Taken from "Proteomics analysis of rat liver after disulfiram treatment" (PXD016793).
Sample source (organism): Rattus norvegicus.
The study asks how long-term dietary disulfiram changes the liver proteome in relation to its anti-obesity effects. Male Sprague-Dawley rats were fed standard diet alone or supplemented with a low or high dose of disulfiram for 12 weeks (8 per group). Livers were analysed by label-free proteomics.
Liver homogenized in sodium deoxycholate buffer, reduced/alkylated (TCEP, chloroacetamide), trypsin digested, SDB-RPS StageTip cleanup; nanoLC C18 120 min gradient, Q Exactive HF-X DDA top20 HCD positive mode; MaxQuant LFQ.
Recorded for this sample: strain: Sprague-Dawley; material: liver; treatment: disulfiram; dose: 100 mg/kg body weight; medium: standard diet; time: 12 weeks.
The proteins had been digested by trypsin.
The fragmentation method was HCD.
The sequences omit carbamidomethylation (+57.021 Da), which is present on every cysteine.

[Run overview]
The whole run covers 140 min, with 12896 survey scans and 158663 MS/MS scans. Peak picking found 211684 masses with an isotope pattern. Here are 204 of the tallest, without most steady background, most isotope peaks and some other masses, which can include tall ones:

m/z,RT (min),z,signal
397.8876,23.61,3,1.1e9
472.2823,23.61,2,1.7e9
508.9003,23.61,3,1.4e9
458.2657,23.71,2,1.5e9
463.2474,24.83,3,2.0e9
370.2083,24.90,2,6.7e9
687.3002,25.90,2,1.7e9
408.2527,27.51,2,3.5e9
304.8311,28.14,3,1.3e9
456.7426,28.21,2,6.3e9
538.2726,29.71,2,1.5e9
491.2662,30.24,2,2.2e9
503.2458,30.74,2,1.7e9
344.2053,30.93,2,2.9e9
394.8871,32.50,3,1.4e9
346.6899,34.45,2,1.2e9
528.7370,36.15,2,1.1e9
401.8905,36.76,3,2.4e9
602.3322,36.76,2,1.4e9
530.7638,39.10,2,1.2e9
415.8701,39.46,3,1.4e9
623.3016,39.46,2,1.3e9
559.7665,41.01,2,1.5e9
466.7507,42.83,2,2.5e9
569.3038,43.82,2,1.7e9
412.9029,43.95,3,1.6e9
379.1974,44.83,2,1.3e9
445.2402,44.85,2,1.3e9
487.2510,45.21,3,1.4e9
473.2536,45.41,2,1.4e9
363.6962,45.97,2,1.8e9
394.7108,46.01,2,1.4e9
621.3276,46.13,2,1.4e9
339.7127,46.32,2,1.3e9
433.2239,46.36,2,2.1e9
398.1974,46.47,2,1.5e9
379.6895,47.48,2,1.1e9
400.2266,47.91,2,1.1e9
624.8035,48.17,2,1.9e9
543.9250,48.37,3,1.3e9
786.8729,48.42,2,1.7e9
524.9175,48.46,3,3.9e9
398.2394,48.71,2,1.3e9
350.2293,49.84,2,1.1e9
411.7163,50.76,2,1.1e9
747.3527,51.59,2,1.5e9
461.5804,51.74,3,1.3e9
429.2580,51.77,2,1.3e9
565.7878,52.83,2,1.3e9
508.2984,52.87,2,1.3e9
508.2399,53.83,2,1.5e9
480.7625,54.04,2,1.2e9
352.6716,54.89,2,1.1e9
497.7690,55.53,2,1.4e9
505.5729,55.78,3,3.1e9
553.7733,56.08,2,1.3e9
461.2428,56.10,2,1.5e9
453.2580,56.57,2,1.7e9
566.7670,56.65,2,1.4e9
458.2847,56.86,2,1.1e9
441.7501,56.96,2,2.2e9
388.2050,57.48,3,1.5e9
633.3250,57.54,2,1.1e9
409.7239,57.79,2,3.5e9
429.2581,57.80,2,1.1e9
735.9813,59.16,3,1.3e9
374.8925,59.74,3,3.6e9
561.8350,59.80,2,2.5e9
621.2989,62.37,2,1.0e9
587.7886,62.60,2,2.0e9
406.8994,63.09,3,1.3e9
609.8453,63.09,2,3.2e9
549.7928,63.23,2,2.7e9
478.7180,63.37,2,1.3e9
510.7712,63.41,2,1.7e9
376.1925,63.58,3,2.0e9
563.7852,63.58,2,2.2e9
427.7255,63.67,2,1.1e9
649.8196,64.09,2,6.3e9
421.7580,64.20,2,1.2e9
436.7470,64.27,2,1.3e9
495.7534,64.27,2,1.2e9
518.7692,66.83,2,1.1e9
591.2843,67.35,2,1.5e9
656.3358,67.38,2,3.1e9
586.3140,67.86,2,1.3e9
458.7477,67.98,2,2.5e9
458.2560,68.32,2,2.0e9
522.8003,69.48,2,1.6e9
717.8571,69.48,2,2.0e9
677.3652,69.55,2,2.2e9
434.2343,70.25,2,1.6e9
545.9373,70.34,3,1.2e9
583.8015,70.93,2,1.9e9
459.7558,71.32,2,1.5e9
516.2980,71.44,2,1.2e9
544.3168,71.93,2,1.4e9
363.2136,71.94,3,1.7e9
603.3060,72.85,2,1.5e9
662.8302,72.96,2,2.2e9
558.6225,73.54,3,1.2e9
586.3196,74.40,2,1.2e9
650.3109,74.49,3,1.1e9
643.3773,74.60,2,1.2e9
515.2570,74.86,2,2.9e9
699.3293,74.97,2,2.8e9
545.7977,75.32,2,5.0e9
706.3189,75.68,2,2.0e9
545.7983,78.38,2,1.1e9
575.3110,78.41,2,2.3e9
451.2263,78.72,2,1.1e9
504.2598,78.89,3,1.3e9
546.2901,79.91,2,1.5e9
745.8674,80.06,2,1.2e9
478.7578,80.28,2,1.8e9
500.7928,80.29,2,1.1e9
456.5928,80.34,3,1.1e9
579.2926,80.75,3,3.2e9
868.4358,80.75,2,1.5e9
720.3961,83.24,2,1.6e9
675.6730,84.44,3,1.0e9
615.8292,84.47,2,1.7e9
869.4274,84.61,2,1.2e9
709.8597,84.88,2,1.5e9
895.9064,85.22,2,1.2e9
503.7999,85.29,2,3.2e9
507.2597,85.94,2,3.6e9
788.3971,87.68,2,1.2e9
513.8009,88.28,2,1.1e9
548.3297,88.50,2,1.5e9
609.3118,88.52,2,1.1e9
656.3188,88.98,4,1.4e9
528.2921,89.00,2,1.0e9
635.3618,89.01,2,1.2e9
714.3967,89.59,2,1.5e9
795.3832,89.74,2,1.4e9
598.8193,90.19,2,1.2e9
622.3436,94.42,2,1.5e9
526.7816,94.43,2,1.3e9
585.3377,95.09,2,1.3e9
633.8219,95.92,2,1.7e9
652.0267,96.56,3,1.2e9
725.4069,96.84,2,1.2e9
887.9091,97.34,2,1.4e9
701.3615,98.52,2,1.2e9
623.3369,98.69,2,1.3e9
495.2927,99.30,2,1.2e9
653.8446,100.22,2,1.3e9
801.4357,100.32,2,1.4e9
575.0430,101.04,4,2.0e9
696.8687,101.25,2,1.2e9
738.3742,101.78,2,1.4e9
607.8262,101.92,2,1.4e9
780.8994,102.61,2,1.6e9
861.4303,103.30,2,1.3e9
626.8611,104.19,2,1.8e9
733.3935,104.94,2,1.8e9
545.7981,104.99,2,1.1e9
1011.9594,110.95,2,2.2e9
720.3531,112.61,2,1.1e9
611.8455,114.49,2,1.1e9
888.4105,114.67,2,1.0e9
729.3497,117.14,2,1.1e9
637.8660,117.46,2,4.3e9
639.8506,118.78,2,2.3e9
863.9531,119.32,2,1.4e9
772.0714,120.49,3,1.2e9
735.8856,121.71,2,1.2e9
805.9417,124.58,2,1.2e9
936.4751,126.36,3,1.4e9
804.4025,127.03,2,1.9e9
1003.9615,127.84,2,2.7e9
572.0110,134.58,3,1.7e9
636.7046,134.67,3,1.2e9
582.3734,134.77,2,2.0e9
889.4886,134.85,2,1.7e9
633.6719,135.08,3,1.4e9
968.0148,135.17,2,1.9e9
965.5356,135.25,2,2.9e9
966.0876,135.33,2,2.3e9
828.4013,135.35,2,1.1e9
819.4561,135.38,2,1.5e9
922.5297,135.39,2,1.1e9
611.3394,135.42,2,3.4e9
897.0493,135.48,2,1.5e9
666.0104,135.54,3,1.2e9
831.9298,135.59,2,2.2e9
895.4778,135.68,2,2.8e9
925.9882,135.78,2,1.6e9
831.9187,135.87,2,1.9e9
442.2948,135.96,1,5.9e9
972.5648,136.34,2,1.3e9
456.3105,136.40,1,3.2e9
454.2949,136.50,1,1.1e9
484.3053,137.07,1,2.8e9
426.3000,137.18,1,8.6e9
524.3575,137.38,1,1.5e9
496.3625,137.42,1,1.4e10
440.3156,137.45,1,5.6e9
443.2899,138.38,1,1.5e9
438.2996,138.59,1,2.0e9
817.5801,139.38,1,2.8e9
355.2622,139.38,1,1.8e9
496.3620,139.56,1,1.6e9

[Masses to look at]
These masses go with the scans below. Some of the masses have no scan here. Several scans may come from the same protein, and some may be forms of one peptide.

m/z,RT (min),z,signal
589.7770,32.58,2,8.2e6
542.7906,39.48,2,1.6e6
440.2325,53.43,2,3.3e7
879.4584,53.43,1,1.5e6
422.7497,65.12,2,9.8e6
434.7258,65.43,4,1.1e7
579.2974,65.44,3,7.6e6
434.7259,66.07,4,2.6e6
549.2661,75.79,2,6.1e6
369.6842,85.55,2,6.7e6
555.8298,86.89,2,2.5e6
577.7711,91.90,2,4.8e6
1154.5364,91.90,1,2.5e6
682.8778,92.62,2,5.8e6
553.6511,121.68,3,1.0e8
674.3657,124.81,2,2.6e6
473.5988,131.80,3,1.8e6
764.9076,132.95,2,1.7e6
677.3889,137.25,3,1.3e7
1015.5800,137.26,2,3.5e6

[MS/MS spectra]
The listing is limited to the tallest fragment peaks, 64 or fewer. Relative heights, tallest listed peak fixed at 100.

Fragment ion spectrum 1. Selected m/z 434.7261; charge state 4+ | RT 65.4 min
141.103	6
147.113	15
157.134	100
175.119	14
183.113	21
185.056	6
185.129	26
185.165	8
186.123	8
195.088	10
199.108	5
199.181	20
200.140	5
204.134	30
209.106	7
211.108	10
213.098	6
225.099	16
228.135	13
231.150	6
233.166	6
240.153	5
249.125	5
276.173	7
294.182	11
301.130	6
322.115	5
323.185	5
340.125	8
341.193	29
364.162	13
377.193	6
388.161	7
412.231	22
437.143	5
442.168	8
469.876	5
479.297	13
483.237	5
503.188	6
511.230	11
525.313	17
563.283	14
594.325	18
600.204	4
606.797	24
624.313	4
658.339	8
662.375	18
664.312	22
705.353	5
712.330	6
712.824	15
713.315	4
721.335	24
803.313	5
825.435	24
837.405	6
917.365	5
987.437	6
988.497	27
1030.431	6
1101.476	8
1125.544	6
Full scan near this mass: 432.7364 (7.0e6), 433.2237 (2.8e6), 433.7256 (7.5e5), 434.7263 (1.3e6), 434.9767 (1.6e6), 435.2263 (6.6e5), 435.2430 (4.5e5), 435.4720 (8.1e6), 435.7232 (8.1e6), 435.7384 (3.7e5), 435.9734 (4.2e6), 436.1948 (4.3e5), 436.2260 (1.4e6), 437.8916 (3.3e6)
Fragment annotation: 147.113 = y(1) +K, 294.182 = y(2) +F, 479.297 = y(4) +GK, 240.153 = y(4)^2, 594.325 = y(5) +N[+0.9840], 837.405 = y(7) +NE, 276.173 = b(2) +FK, 705.353 = y(6)-18, 1125.544 = b(9)-17
Plausible peptides:
1. FKPEHFLNEN[+0.9840]GKFK: strong
Source protein: Cytochrome P450 2E1 (Cyp2e1, P05182)

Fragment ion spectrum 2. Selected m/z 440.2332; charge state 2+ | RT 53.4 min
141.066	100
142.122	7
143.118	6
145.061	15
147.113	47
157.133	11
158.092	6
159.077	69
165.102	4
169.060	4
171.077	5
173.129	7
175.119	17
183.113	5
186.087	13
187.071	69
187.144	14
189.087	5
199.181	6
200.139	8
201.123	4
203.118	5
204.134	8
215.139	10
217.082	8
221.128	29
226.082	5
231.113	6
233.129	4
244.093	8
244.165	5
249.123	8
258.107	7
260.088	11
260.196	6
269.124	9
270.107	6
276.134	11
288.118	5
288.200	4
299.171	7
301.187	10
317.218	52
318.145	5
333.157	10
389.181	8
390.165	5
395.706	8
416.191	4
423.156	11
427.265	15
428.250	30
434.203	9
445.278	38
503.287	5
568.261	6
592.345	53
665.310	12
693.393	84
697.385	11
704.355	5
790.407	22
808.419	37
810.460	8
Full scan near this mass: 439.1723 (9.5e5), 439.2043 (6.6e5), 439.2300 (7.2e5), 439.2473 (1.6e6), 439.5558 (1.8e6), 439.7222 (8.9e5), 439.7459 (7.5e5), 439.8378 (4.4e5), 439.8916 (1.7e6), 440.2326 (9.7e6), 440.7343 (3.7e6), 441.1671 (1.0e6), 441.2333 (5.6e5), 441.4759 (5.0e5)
Fragment annotation: 147.113 = y(1) +K, 260.196 = y(2) +L, 317.218 = y(3) +G, 445.278 = y(4) +Q, 592.345 = y(5) +F, 693.393 = y(6) +T, 808.419 = y(7) +D, 187.071 = b(2) +AD, 288.118 = b(3) +T, 427.265 = y(4)-18, 428.250 = y(4)-17, 790.407 = y(7)-18, 395.706 = y(7)-18^2, 169.060 = b(2)-18, 270.107 = b(3)-18, 159.077 = a(2), 158.092 = QG-28 internal, 186.087 = QG internal, 189.087 = DT-28 internal, 217.082 = DT internal, 221.128 = TF-28 internal, 231.113 = TF-18 internal, 249.123 = TF internal, 276.134 = FQ internal, 299.171 = QGL internal, 333.157 = FQG internal, 434.203 = TFQG internal
Plausible peptides:
1. ADTFQGLK: very strong
Source protein: Prolargin (Prelp, Q9EQP5)

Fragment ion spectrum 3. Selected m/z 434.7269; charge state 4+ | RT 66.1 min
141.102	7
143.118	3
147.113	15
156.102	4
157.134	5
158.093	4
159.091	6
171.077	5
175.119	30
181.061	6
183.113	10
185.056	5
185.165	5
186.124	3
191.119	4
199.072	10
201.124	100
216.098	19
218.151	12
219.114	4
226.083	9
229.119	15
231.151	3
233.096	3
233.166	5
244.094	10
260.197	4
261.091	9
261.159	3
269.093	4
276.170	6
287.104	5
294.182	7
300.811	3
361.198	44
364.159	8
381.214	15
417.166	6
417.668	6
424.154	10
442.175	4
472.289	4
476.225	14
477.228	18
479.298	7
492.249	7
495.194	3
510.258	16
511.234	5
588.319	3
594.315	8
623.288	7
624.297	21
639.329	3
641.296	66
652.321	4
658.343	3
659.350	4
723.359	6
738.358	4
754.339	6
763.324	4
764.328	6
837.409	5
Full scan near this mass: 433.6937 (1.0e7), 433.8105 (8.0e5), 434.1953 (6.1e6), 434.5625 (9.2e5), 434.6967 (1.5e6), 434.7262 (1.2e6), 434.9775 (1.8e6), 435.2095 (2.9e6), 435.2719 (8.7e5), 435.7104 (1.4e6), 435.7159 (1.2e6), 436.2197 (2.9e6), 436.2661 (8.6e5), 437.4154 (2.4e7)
The same precursor as scan 1. The peaks in common include that scan's b(2), y(1), y(2), y(4), y(5) and y(7).
Fragment annotation: 147.113 = y(1) +K, 294.182 = y(2) +F, 479.298 = y(4) +GK, 594.315 = y(5) +N[+0.9840], 723.359 = y(6) +E, 837.409 = y(7) +N, 276.170 = b(2) +FK, 639.329 = b(5) +PEH
Plausible peptides:
1. FKPEHFLNEN[+0.9840]GKFK: strong
Source protein: Cytochrome P450 2E1 (Cyp2e1, P05182)

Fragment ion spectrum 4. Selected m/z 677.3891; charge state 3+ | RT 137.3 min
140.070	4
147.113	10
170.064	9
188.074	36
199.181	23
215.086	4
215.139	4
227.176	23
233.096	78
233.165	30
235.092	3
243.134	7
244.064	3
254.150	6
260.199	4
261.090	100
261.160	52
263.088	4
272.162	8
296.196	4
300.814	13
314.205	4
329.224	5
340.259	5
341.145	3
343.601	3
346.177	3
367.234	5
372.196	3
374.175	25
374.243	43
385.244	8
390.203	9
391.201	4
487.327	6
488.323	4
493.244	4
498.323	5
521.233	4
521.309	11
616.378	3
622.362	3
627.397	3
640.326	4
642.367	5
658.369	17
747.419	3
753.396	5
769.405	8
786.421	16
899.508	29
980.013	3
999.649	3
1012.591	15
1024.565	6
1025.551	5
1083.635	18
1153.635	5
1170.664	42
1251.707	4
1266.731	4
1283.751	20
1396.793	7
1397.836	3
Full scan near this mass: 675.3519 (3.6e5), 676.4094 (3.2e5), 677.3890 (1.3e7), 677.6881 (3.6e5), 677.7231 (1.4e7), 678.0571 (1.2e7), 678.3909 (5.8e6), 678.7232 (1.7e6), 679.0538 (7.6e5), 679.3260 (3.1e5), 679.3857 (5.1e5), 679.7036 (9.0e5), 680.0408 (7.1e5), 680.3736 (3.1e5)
Fragment annotation: 147.113 = y(1) +K, 260.199 = y(2) +L, 374.243 = y(3) +N, 521.309 = y(4) +F, 261.160 = y(4)^2, 658.369 = y(5) +H, 786.421 = y(6) +Q, 899.508 = y(7) +L, 1012.591 = y(8) +I, 1083.635 = y(9) +A, 1170.664 = y(10) +S, 1283.751 = y(11) +L, 642.367 = y(11)^2, 261.090 = b(2) +ME, 374.175 = b(3) +L, 521.233 = b(4) +F, 747.419 = b(6) +LL, 769.405 = y(6)-17, 1153.635 = y(10)-17, 1266.731 = y(11)-17, 233.096 = a(2), 346.177 = a(3), 199.181 = LL-28 internal, 215.139 = EL-28 internal, 227.176 = LL internal, 243.134 = EL internal, 254.150 = LSA-18 internal, 272.162 = LSA internal, 296.196 = LLS-18 internal, 314.205 = LLS internal, 340.259 = LLL internal, 385.244 = LLSA internal, 390.203 = ELF internal, 487.327 = LFLL internal
Plausible peptides:
1. MELFLLLSAILQHFNLK: very strong
Source protein: Cytochrome P450 2E1 (Cyp2e1, P05182)

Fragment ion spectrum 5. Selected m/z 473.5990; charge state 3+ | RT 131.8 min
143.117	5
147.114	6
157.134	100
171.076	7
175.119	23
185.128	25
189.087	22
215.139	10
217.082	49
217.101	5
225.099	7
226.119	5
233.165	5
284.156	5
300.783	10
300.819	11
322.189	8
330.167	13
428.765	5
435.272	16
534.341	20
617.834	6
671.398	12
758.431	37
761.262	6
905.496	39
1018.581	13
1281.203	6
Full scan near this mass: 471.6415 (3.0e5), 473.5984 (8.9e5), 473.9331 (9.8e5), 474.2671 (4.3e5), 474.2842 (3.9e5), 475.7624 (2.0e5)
Fragment annotation: 175.119 = y(1) +R, 322.189 = y(2) +F, 435.272 = y(3) +L, 534.341 = y(4) +V, 671.398 = y(5) +H, 758.431 = y(6) +S, 905.496 = y(7) +F, 1018.581 = y(8) +I, 617.834 = y(10)^2 +SE, 185.128 = b(2) +AL, 157.134 = a(2), 189.087 = SE-28 internal, 217.082 = SE internal, 225.099 = SH internal, 330.167 = LSE internal
Plausible peptides:
1. ALSEIFSHVLFR: very strong
Source protein: Phosphatidylinositol 3-kinase regulatory subunit alpha (Pik3r1, A6I5C4)

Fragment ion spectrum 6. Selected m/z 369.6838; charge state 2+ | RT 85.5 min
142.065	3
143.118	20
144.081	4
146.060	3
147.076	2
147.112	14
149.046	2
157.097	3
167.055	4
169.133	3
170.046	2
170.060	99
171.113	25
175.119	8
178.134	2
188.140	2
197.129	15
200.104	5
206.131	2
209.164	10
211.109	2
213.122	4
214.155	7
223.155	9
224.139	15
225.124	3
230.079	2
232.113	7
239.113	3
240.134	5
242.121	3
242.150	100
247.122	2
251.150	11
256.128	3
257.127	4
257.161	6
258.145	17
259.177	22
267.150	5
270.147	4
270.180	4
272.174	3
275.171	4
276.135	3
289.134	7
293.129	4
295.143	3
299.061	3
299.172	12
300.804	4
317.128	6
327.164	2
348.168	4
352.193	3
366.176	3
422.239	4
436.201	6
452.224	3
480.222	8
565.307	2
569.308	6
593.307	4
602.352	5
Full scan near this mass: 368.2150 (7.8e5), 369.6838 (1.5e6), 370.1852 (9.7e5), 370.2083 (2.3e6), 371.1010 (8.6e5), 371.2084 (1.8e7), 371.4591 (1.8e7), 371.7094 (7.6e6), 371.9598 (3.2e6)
Fragment annotation: none made
Plausible peptides: none found

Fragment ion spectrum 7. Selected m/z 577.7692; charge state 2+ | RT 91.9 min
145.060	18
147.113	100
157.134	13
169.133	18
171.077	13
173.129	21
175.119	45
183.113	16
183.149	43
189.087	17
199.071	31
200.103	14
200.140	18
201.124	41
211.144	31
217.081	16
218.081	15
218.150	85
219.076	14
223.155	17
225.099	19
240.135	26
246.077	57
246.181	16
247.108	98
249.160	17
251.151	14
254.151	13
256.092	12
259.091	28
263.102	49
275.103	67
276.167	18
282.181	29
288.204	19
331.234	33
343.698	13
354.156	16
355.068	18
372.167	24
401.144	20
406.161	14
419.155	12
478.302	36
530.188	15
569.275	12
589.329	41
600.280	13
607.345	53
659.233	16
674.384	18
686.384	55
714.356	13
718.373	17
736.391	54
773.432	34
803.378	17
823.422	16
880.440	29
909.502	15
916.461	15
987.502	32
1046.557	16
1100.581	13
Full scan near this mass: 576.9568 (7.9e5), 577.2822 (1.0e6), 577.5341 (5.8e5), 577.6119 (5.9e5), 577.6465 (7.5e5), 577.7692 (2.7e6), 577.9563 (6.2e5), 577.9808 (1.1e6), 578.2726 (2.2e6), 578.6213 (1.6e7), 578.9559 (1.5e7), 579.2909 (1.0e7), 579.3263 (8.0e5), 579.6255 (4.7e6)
Fragment annotation: 147.113 = y(1) +K, 218.150 = y(2) +A, 331.234 = y(3) +L, 478.302 = y(4) +F, 607.345 = y(5) +E, 736.391 = y(6) +E, 823.422 = y(7) +S, 880.440 = y(8) +G, 275.103 = b(2) +[-17.0265]-QY, 419.155 = b(4) +GS, 200.140 = y(2)-18, 201.124 = y(2)-17, 589.329 = y(5)-18, 718.373 = y(6)-18, 401.144 = b(4)-18, 530.188 = b(5)-18, 659.233 = b(6)-18, 247.108 = a(2), 145.060 = GS internal, 189.087 = SE-28 internal, 199.071 = SE-18 internal, 217.081 = SE internal, 259.091 = EE internal, 406.161 = EEF internal
Plausible peptides:
1. [-17.0265]-QYGSEEFLAK: strong
Source protein: T-complex protein 1 subunit theta (Cct8, D4ACB8)

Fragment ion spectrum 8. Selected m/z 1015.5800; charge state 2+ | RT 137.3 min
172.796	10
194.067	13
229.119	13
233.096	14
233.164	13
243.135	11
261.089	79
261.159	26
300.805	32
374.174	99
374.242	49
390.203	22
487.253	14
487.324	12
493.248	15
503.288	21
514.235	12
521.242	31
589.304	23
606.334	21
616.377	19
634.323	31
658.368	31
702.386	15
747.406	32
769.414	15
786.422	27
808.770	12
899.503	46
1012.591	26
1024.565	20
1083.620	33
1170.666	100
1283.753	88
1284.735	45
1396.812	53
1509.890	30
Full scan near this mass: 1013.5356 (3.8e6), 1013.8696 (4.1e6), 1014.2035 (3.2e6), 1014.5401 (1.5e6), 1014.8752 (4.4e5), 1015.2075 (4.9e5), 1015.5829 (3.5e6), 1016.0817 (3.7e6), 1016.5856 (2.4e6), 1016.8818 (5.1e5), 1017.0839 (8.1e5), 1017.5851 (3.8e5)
Same neutral mass as scan 4, in a different charge state and at about the same time. The peaks in common include scan 4's y(3), y(5), y(6), y(7), y(8), y(9), y(10) and y(11).
Fragment annotation: 374.242 = y(3) +NLK, 658.368 = y(5) +HF, 786.422 = y(6) +Q, 899.503 = y(7) +L, 1012.591 = y(8) +I, 1083.620 = y(9) +A, 1170.666 = y(10) +S, 1283.753 = y(11) +L, 1396.812 = y(12) +L, 1509.890 = y(13) +L, 261.089 = b(2) +ME, 374.174 = b(3) +L, 521.242 = b(4) +F, 634.323 = b(5) +L, 747.406 = b(6) +L, 769.414 = y(6)-17, 233.096 = a(2), 493.248 = a(4), 233.164 = LF-28 internal, 261.159 = LF internal, 390.203 = ELF internal, 487.324 = LFLL internal
Plausible peptides:
1. MELFLLLSAILQHFNLK: very strong
Source protein: Cytochrome P450 2E1 (Cyp2e1, P05182)

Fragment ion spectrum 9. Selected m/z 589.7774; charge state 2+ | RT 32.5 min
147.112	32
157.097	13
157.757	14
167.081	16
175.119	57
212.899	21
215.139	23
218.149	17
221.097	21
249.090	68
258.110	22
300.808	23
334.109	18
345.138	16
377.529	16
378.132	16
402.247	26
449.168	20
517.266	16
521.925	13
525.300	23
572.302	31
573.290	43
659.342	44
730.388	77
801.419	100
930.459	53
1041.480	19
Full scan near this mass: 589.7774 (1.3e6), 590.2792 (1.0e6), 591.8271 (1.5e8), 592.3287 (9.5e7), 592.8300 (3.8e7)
Fragment annotation: 175.119 = y(1) +R, 402.247 = y(3) +VQ, 517.266 = y(4) +D, 659.342 = y(6) +AA, 730.388 = y(7) +A, 801.419 = y(8) +A, 930.459 = y(9) +E, 249.090 = b(2) +M[+15.9949]T, 378.132 = b(3) +E, 449.168 = b(4) +A, 221.097 = a(2), 258.110 = AAD internal
Plausible peptides:
1. M[+15.9949]TEAAAADVQR: very strong
Source protein: Cytosolic non-specific dipeptidase (Cndp2, Q6Q0N1)

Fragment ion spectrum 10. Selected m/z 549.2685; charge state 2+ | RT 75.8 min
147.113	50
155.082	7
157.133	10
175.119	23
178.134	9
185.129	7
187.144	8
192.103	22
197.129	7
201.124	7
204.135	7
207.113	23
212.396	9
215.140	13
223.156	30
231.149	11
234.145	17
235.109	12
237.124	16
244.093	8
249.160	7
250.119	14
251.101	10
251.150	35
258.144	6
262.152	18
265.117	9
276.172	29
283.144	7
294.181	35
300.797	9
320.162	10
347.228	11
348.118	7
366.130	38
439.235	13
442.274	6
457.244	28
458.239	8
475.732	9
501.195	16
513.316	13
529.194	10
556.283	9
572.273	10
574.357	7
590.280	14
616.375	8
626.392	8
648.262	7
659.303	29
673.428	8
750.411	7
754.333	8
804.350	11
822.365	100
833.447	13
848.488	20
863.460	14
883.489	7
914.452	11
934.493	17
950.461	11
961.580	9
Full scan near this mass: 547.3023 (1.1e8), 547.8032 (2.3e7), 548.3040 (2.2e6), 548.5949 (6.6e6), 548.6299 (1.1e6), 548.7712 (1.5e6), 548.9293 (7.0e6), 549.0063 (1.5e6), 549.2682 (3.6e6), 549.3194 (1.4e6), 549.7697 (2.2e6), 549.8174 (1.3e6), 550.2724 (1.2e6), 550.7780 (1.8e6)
Fragment annotation: 147.113 = y(1) +K, 294.181 = y(2) +F, 457.244 = y(3) +Y, 572.273 = y(4) +D, 659.303 = y(5) +S, 822.365 = y(6) +Y, 950.461 = y(7) +K, 475.732 = y(7)^2, 276.172 = b(2) +FK, 439.235 = b(3) +Y, 804.350 = b(6) +SDY, 348.118 = YSD-18 internal, 366.130 = YSD internal, 529.194 = YSDY internal
Plausible peptides:
1. FKYSDYFK: very strong
Source protein: Cytochrome P450 2E1 (Cyp2e1, P05182)

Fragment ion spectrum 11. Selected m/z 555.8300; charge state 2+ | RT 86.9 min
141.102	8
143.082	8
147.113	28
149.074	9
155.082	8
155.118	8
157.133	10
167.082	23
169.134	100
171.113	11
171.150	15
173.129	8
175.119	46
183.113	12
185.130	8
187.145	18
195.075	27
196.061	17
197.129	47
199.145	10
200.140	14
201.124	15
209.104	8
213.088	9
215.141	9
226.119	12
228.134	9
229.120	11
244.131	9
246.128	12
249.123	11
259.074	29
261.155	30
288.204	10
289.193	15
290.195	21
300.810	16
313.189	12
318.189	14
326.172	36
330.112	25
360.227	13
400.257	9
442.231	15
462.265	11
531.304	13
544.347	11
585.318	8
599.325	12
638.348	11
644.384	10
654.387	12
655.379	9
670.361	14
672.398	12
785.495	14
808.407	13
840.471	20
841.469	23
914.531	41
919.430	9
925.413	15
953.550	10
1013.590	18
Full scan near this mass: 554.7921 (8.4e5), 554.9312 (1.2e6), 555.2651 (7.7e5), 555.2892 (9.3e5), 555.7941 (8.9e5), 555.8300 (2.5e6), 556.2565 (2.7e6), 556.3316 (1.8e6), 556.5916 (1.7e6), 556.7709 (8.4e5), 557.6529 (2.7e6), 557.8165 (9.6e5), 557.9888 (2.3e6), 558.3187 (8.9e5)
Fragment annotation: 147.113 = y(1) +K, 261.155 = y(2) +N, 360.227 = y(3) +V, 544.347 = y(5) +AL, 672.398 = y(6) +Q, 785.495 = y(7) +I, 914.531 = y(8) +E, 1013.590 = y(9) +V, 197.129 = b(2) +PV, 326.172 = b(3) +E, 638.348 = b(6) +IQA, 244.131 = y(2)-17, 655.379 = y(6)-17, 169.134 = a(2), 313.189 = IQA internal, 442.231 = EIQA internal
Plausible peptides:
1. PVEIQALVNK: very strong
Source protein: LYR motif containing 4 (Lyrm4, D3ZYM7)

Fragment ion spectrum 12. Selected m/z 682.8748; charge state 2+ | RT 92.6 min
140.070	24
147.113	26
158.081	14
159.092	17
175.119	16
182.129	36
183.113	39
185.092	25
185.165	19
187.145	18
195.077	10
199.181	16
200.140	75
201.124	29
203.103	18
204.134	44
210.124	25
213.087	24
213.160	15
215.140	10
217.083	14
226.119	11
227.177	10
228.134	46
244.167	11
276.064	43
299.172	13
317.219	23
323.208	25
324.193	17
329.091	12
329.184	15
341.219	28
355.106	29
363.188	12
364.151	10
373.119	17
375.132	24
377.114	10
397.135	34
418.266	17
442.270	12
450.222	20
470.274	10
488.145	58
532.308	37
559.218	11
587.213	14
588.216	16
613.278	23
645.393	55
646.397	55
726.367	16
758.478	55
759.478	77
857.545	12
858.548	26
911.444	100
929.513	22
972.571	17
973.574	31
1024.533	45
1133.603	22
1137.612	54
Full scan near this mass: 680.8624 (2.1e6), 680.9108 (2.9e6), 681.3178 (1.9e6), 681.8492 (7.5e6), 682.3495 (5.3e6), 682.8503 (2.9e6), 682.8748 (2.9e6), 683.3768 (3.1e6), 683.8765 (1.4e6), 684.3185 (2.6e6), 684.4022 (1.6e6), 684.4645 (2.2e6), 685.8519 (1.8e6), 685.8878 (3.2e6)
Fragment annotation: 147.113 = y(1) +K, 363.188 = y(3) +TD, 450.222 = y(4) +S, 613.278 = y(5) +Y, 726.367 = y(6) +L, 911.444 = y(8) +GQ, 1024.533 = y(9) +I, 1137.612 = y(10) +L, 228.134 = b(2) +QV, 341.219 = b(3) +L, 210.124 = b(2)-18, 323.208 = b(3)-18, 324.193 = b(3)-17, 200.140 = a(2), 299.172 = IGQ internal
Plausible peptides:
1. QVLIGQLYSTDK: very strong
Source protein: LYR motif containing 4 (Lyrm4, D3ZYM7)
Another precursor seems to contribute: ETCDVIINTLGK (2+), giving 204.134 = y(2), 317.219 = y(3), 418.266 = y(4), 532.308 = y(5), 645.393 = y(6), 758.478 = y(7), 857.545 = y(8), 972.571 = y(9)

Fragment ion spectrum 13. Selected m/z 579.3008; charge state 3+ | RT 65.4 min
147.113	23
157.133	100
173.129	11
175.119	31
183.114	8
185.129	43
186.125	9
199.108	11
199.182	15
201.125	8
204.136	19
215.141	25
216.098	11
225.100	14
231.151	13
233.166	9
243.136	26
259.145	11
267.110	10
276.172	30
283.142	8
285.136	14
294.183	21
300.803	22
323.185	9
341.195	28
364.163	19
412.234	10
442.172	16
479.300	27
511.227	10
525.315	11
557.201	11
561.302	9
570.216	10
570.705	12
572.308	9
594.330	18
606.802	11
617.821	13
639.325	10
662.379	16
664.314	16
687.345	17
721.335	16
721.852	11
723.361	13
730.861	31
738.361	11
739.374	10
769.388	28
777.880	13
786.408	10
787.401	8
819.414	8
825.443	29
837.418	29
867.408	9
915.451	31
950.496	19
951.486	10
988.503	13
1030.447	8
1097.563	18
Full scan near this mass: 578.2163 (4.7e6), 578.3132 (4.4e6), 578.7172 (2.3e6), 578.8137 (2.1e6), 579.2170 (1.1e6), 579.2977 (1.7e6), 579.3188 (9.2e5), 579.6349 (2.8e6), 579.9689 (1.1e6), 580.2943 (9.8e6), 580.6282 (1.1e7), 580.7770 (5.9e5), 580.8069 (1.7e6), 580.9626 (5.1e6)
Same neutral mass as scan 3, at another charge. Recurring here: scan 3's b(2), b(5), y(1), y(2), y(4), y(5), y(6) and y(7).
Fragment annotation: 147.113 = y(1) +K, 294.183 = y(2) +F, 479.300 = y(4) +GK, 594.330 = y(5) +N[+0.9840], 723.361 = y(6) +E, 837.418 = y(7) +N, 950.496 = y(8) +L, 1097.563 = y(9) +F, 617.821 = y(10)^2 +H, 730.861 = y(12)^2 +PE, 276.172 = b(2) +FK, 639.325 = b(5) +PEH, 786.408 = b(6) +F, 721.852 = b(12)^2, 819.414 = y(7)-18, 259.145 = b(2)-17, 364.163 = PEH internal, 738.361 = PEHFLN internal
Plausible peptides:
1. FKPEHFLNEN[+0.9840]GKFK: very strong
Source protein: Cytochrome P450 2E1 (Cyp2e1, P05182)

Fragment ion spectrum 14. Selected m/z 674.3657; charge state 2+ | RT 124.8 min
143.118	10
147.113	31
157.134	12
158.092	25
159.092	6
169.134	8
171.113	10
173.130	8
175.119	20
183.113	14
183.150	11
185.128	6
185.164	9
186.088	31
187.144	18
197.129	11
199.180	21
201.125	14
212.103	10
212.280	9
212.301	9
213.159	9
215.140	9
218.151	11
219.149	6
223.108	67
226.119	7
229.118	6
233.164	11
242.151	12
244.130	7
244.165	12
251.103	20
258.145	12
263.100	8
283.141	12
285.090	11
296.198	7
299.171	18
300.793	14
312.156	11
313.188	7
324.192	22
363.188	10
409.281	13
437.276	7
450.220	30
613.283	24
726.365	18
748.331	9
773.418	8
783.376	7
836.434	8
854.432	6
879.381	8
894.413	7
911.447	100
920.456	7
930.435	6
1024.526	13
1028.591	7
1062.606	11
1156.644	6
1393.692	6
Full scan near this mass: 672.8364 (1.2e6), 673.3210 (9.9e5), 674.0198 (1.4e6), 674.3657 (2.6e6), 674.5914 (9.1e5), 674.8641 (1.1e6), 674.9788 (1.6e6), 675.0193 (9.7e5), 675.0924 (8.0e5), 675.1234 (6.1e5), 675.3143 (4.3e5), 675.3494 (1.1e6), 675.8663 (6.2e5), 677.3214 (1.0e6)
Relative to scan 12, the neutral mass is about 17.02 Da lighter. The peaks in common include that scan's y(1), y(3), y(4), y(5), y(6), y(8) and y(9). Shifted by that mass: that scan's b(3) to 324.192.
Fragment annotation: 147.113 = y(1) +K, 363.188 = y(3) +TD, 450.220 = y(4) +S, 613.283 = y(5) +Y, 726.365 = y(6) +L, 854.432 = y(7) +Q, 911.447 = y(8) +G, 1024.526 = y(9) +I, 324.192 = b(3) +[-17.0265]-QVL, 437.276 = b(4) +I, 244.130 = y(2)-18, 894.413 = y(8)-17, 183.113 = a(2), 296.198 = a(3), 409.281 = a(4), 299.171 = IGQ internal
Plausible peptides:
1. [-17.0265]-QVLIGQLYSTDK: strong
Source protein: LYR motif containing 4 (Lyrm4, D3ZYM7)

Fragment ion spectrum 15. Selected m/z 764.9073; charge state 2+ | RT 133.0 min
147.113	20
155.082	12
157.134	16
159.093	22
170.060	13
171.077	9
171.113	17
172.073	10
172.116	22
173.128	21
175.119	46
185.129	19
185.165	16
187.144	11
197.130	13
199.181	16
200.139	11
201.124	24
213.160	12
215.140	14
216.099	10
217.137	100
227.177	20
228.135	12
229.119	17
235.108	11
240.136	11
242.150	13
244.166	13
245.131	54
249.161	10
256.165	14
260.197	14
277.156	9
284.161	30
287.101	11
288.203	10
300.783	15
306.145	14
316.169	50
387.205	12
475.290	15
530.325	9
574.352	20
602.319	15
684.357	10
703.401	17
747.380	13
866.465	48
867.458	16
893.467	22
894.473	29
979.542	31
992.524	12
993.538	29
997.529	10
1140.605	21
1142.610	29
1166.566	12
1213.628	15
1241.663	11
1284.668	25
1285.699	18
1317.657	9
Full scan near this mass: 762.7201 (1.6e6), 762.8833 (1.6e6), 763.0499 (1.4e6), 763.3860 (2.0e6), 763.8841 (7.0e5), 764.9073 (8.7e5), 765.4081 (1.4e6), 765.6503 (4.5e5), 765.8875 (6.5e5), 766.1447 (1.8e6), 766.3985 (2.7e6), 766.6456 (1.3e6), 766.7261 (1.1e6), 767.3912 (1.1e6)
Fragment annotation: 147.113 = y(1) +K, 260.197 = y(2) +L, 475.290 = y(4) +SQ, 574.352 = y(5) +V, 703.401 = y(6) +E, 866.465 = y(7) +Y, 979.542 = y(8) +L, 1142.610 = y(9) +Y, 1213.628 = y(10) +A, 1284.668 = y(11) +A, 245.131 = b(2) +ML, 316.169 = b(3) +A, 387.205 = b(4) +A, 217.137 = a(2), 256.165 = LAA internal, 306.145 = AAY internal
Plausible peptides:
1. MLAAYLYEVSQLK: very strong
Source protein: Cytosolic non-specific dipeptidase (Cndp2, Q6Q0N1)

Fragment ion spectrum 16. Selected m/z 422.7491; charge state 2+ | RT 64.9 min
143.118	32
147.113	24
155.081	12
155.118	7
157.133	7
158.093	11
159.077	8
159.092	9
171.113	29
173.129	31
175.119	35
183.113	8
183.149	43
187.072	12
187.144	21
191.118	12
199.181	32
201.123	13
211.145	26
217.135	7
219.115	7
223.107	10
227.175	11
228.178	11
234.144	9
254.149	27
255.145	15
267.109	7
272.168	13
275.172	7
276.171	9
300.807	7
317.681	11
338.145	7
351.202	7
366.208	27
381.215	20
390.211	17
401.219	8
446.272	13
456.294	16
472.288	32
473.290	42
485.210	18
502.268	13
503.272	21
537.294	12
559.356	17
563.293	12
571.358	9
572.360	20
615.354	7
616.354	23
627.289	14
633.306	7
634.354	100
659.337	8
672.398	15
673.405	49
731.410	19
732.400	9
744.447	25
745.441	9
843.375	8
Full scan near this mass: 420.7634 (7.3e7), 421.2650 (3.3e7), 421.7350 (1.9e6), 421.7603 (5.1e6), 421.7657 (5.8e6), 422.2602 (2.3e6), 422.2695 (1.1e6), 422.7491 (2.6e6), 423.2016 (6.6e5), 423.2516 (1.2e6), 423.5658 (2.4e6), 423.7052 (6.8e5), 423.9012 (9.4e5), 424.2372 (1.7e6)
Fragment annotation: 147.113 = y(1) +K, 234.144 = y(2) +S, 381.215 = y(3) +F, 537.294 = y(5) +GV, 634.354 = y(6) +P, 317.681 = y(6)^2, 731.410 = y(7) +P, 366.208 = y(7)^2, 211.145 = b(2) +IP, 616.354 = y(6)-18, 446.272 = b(5)-18, 183.149 = a(2), 254.149 = PGV internal, 351.202 = PPGV internal, 401.219 = PGVF internal
Plausible peptides:
1. IPPGVFSK: strong
Source protein: Prolargin (Prelp, Q9EQP5)

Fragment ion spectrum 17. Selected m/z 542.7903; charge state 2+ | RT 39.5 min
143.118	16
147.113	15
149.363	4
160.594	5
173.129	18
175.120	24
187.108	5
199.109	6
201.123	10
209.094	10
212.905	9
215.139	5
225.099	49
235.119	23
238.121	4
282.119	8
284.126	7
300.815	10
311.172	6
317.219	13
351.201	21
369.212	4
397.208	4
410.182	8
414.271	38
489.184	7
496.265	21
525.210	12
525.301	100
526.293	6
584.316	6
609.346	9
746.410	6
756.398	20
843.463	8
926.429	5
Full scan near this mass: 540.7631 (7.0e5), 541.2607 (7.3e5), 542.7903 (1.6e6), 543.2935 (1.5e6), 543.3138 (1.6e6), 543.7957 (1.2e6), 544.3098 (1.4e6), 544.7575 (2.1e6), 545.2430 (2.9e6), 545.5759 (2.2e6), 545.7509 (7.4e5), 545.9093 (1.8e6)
Fragment annotation: none made
Plausible peptides: none found

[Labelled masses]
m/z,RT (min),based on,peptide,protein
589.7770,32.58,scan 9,M[+15.9949]TEAAAADVQR,Cndp2
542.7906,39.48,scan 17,unknown,-
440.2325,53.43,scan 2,ADTFQGLK,Prelp
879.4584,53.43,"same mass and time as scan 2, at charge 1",ADTFQGLK,Prelp
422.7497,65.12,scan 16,IPPGVFSK,Prelp
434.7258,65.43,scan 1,FKPEHFLNEN[+0.9840]GKFK,Cyp2e1
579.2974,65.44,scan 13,FKPEHFLNEN[+0.9840]GKFK,Cyp2e1
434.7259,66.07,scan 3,FKPEHFLNEN[+0.9840]GKFK,Cyp2e1
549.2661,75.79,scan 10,FKYSDYFK,Cyp2e1
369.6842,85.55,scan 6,unknown,-
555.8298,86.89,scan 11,PVEIQALVNK,Lyrm4
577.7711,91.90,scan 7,[-17.0265]-QYGSEEFLAK,Cct8
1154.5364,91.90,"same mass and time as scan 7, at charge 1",[-17.0265]-QYGSEEFLAK,Cct8
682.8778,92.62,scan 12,QVLIGQLYSTDK,Lyrm4
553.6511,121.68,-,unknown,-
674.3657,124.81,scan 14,[-17.0265]-QVLIGQLYSTDK,Lyrm4
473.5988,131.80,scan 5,ALSEIFSHVLFR,Pik3r1
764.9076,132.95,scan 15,MLAAYLYEVSQLK,Cndp2
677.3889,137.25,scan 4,MELFLLLSAILQHFNLK,Cyp2e1
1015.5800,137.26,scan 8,MELFLLLSAILQHFNLK,Cyp2e1

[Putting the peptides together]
- Scans 1, 3, 4, 8, 10 and 13: 3 peptides of Cytochrome P450 2E1 (Cyp2e1, P05182). These scans cover residues 409-428 and 445-461 of its 493 residues.
- Scans 2 and 16: 2 peptides of Prolargin (Prelp, Q9EQP5). These scans cover residues 181-188 and 209-216 of its 377 residues.
- Scans 9 and 15: 2 peptides of Cytosolic non-specific dipeptidase (Cndp2, Q6Q0N1). These scans cover residues 44-54 and 462-474 of its 475 residues.
- Scans 11, 12 and 14: 2 peptides of LYR motif containing 4 (Lyrm4, D3ZYM7). These scans cover residues 49-58 and 69-80 of its 91 residues.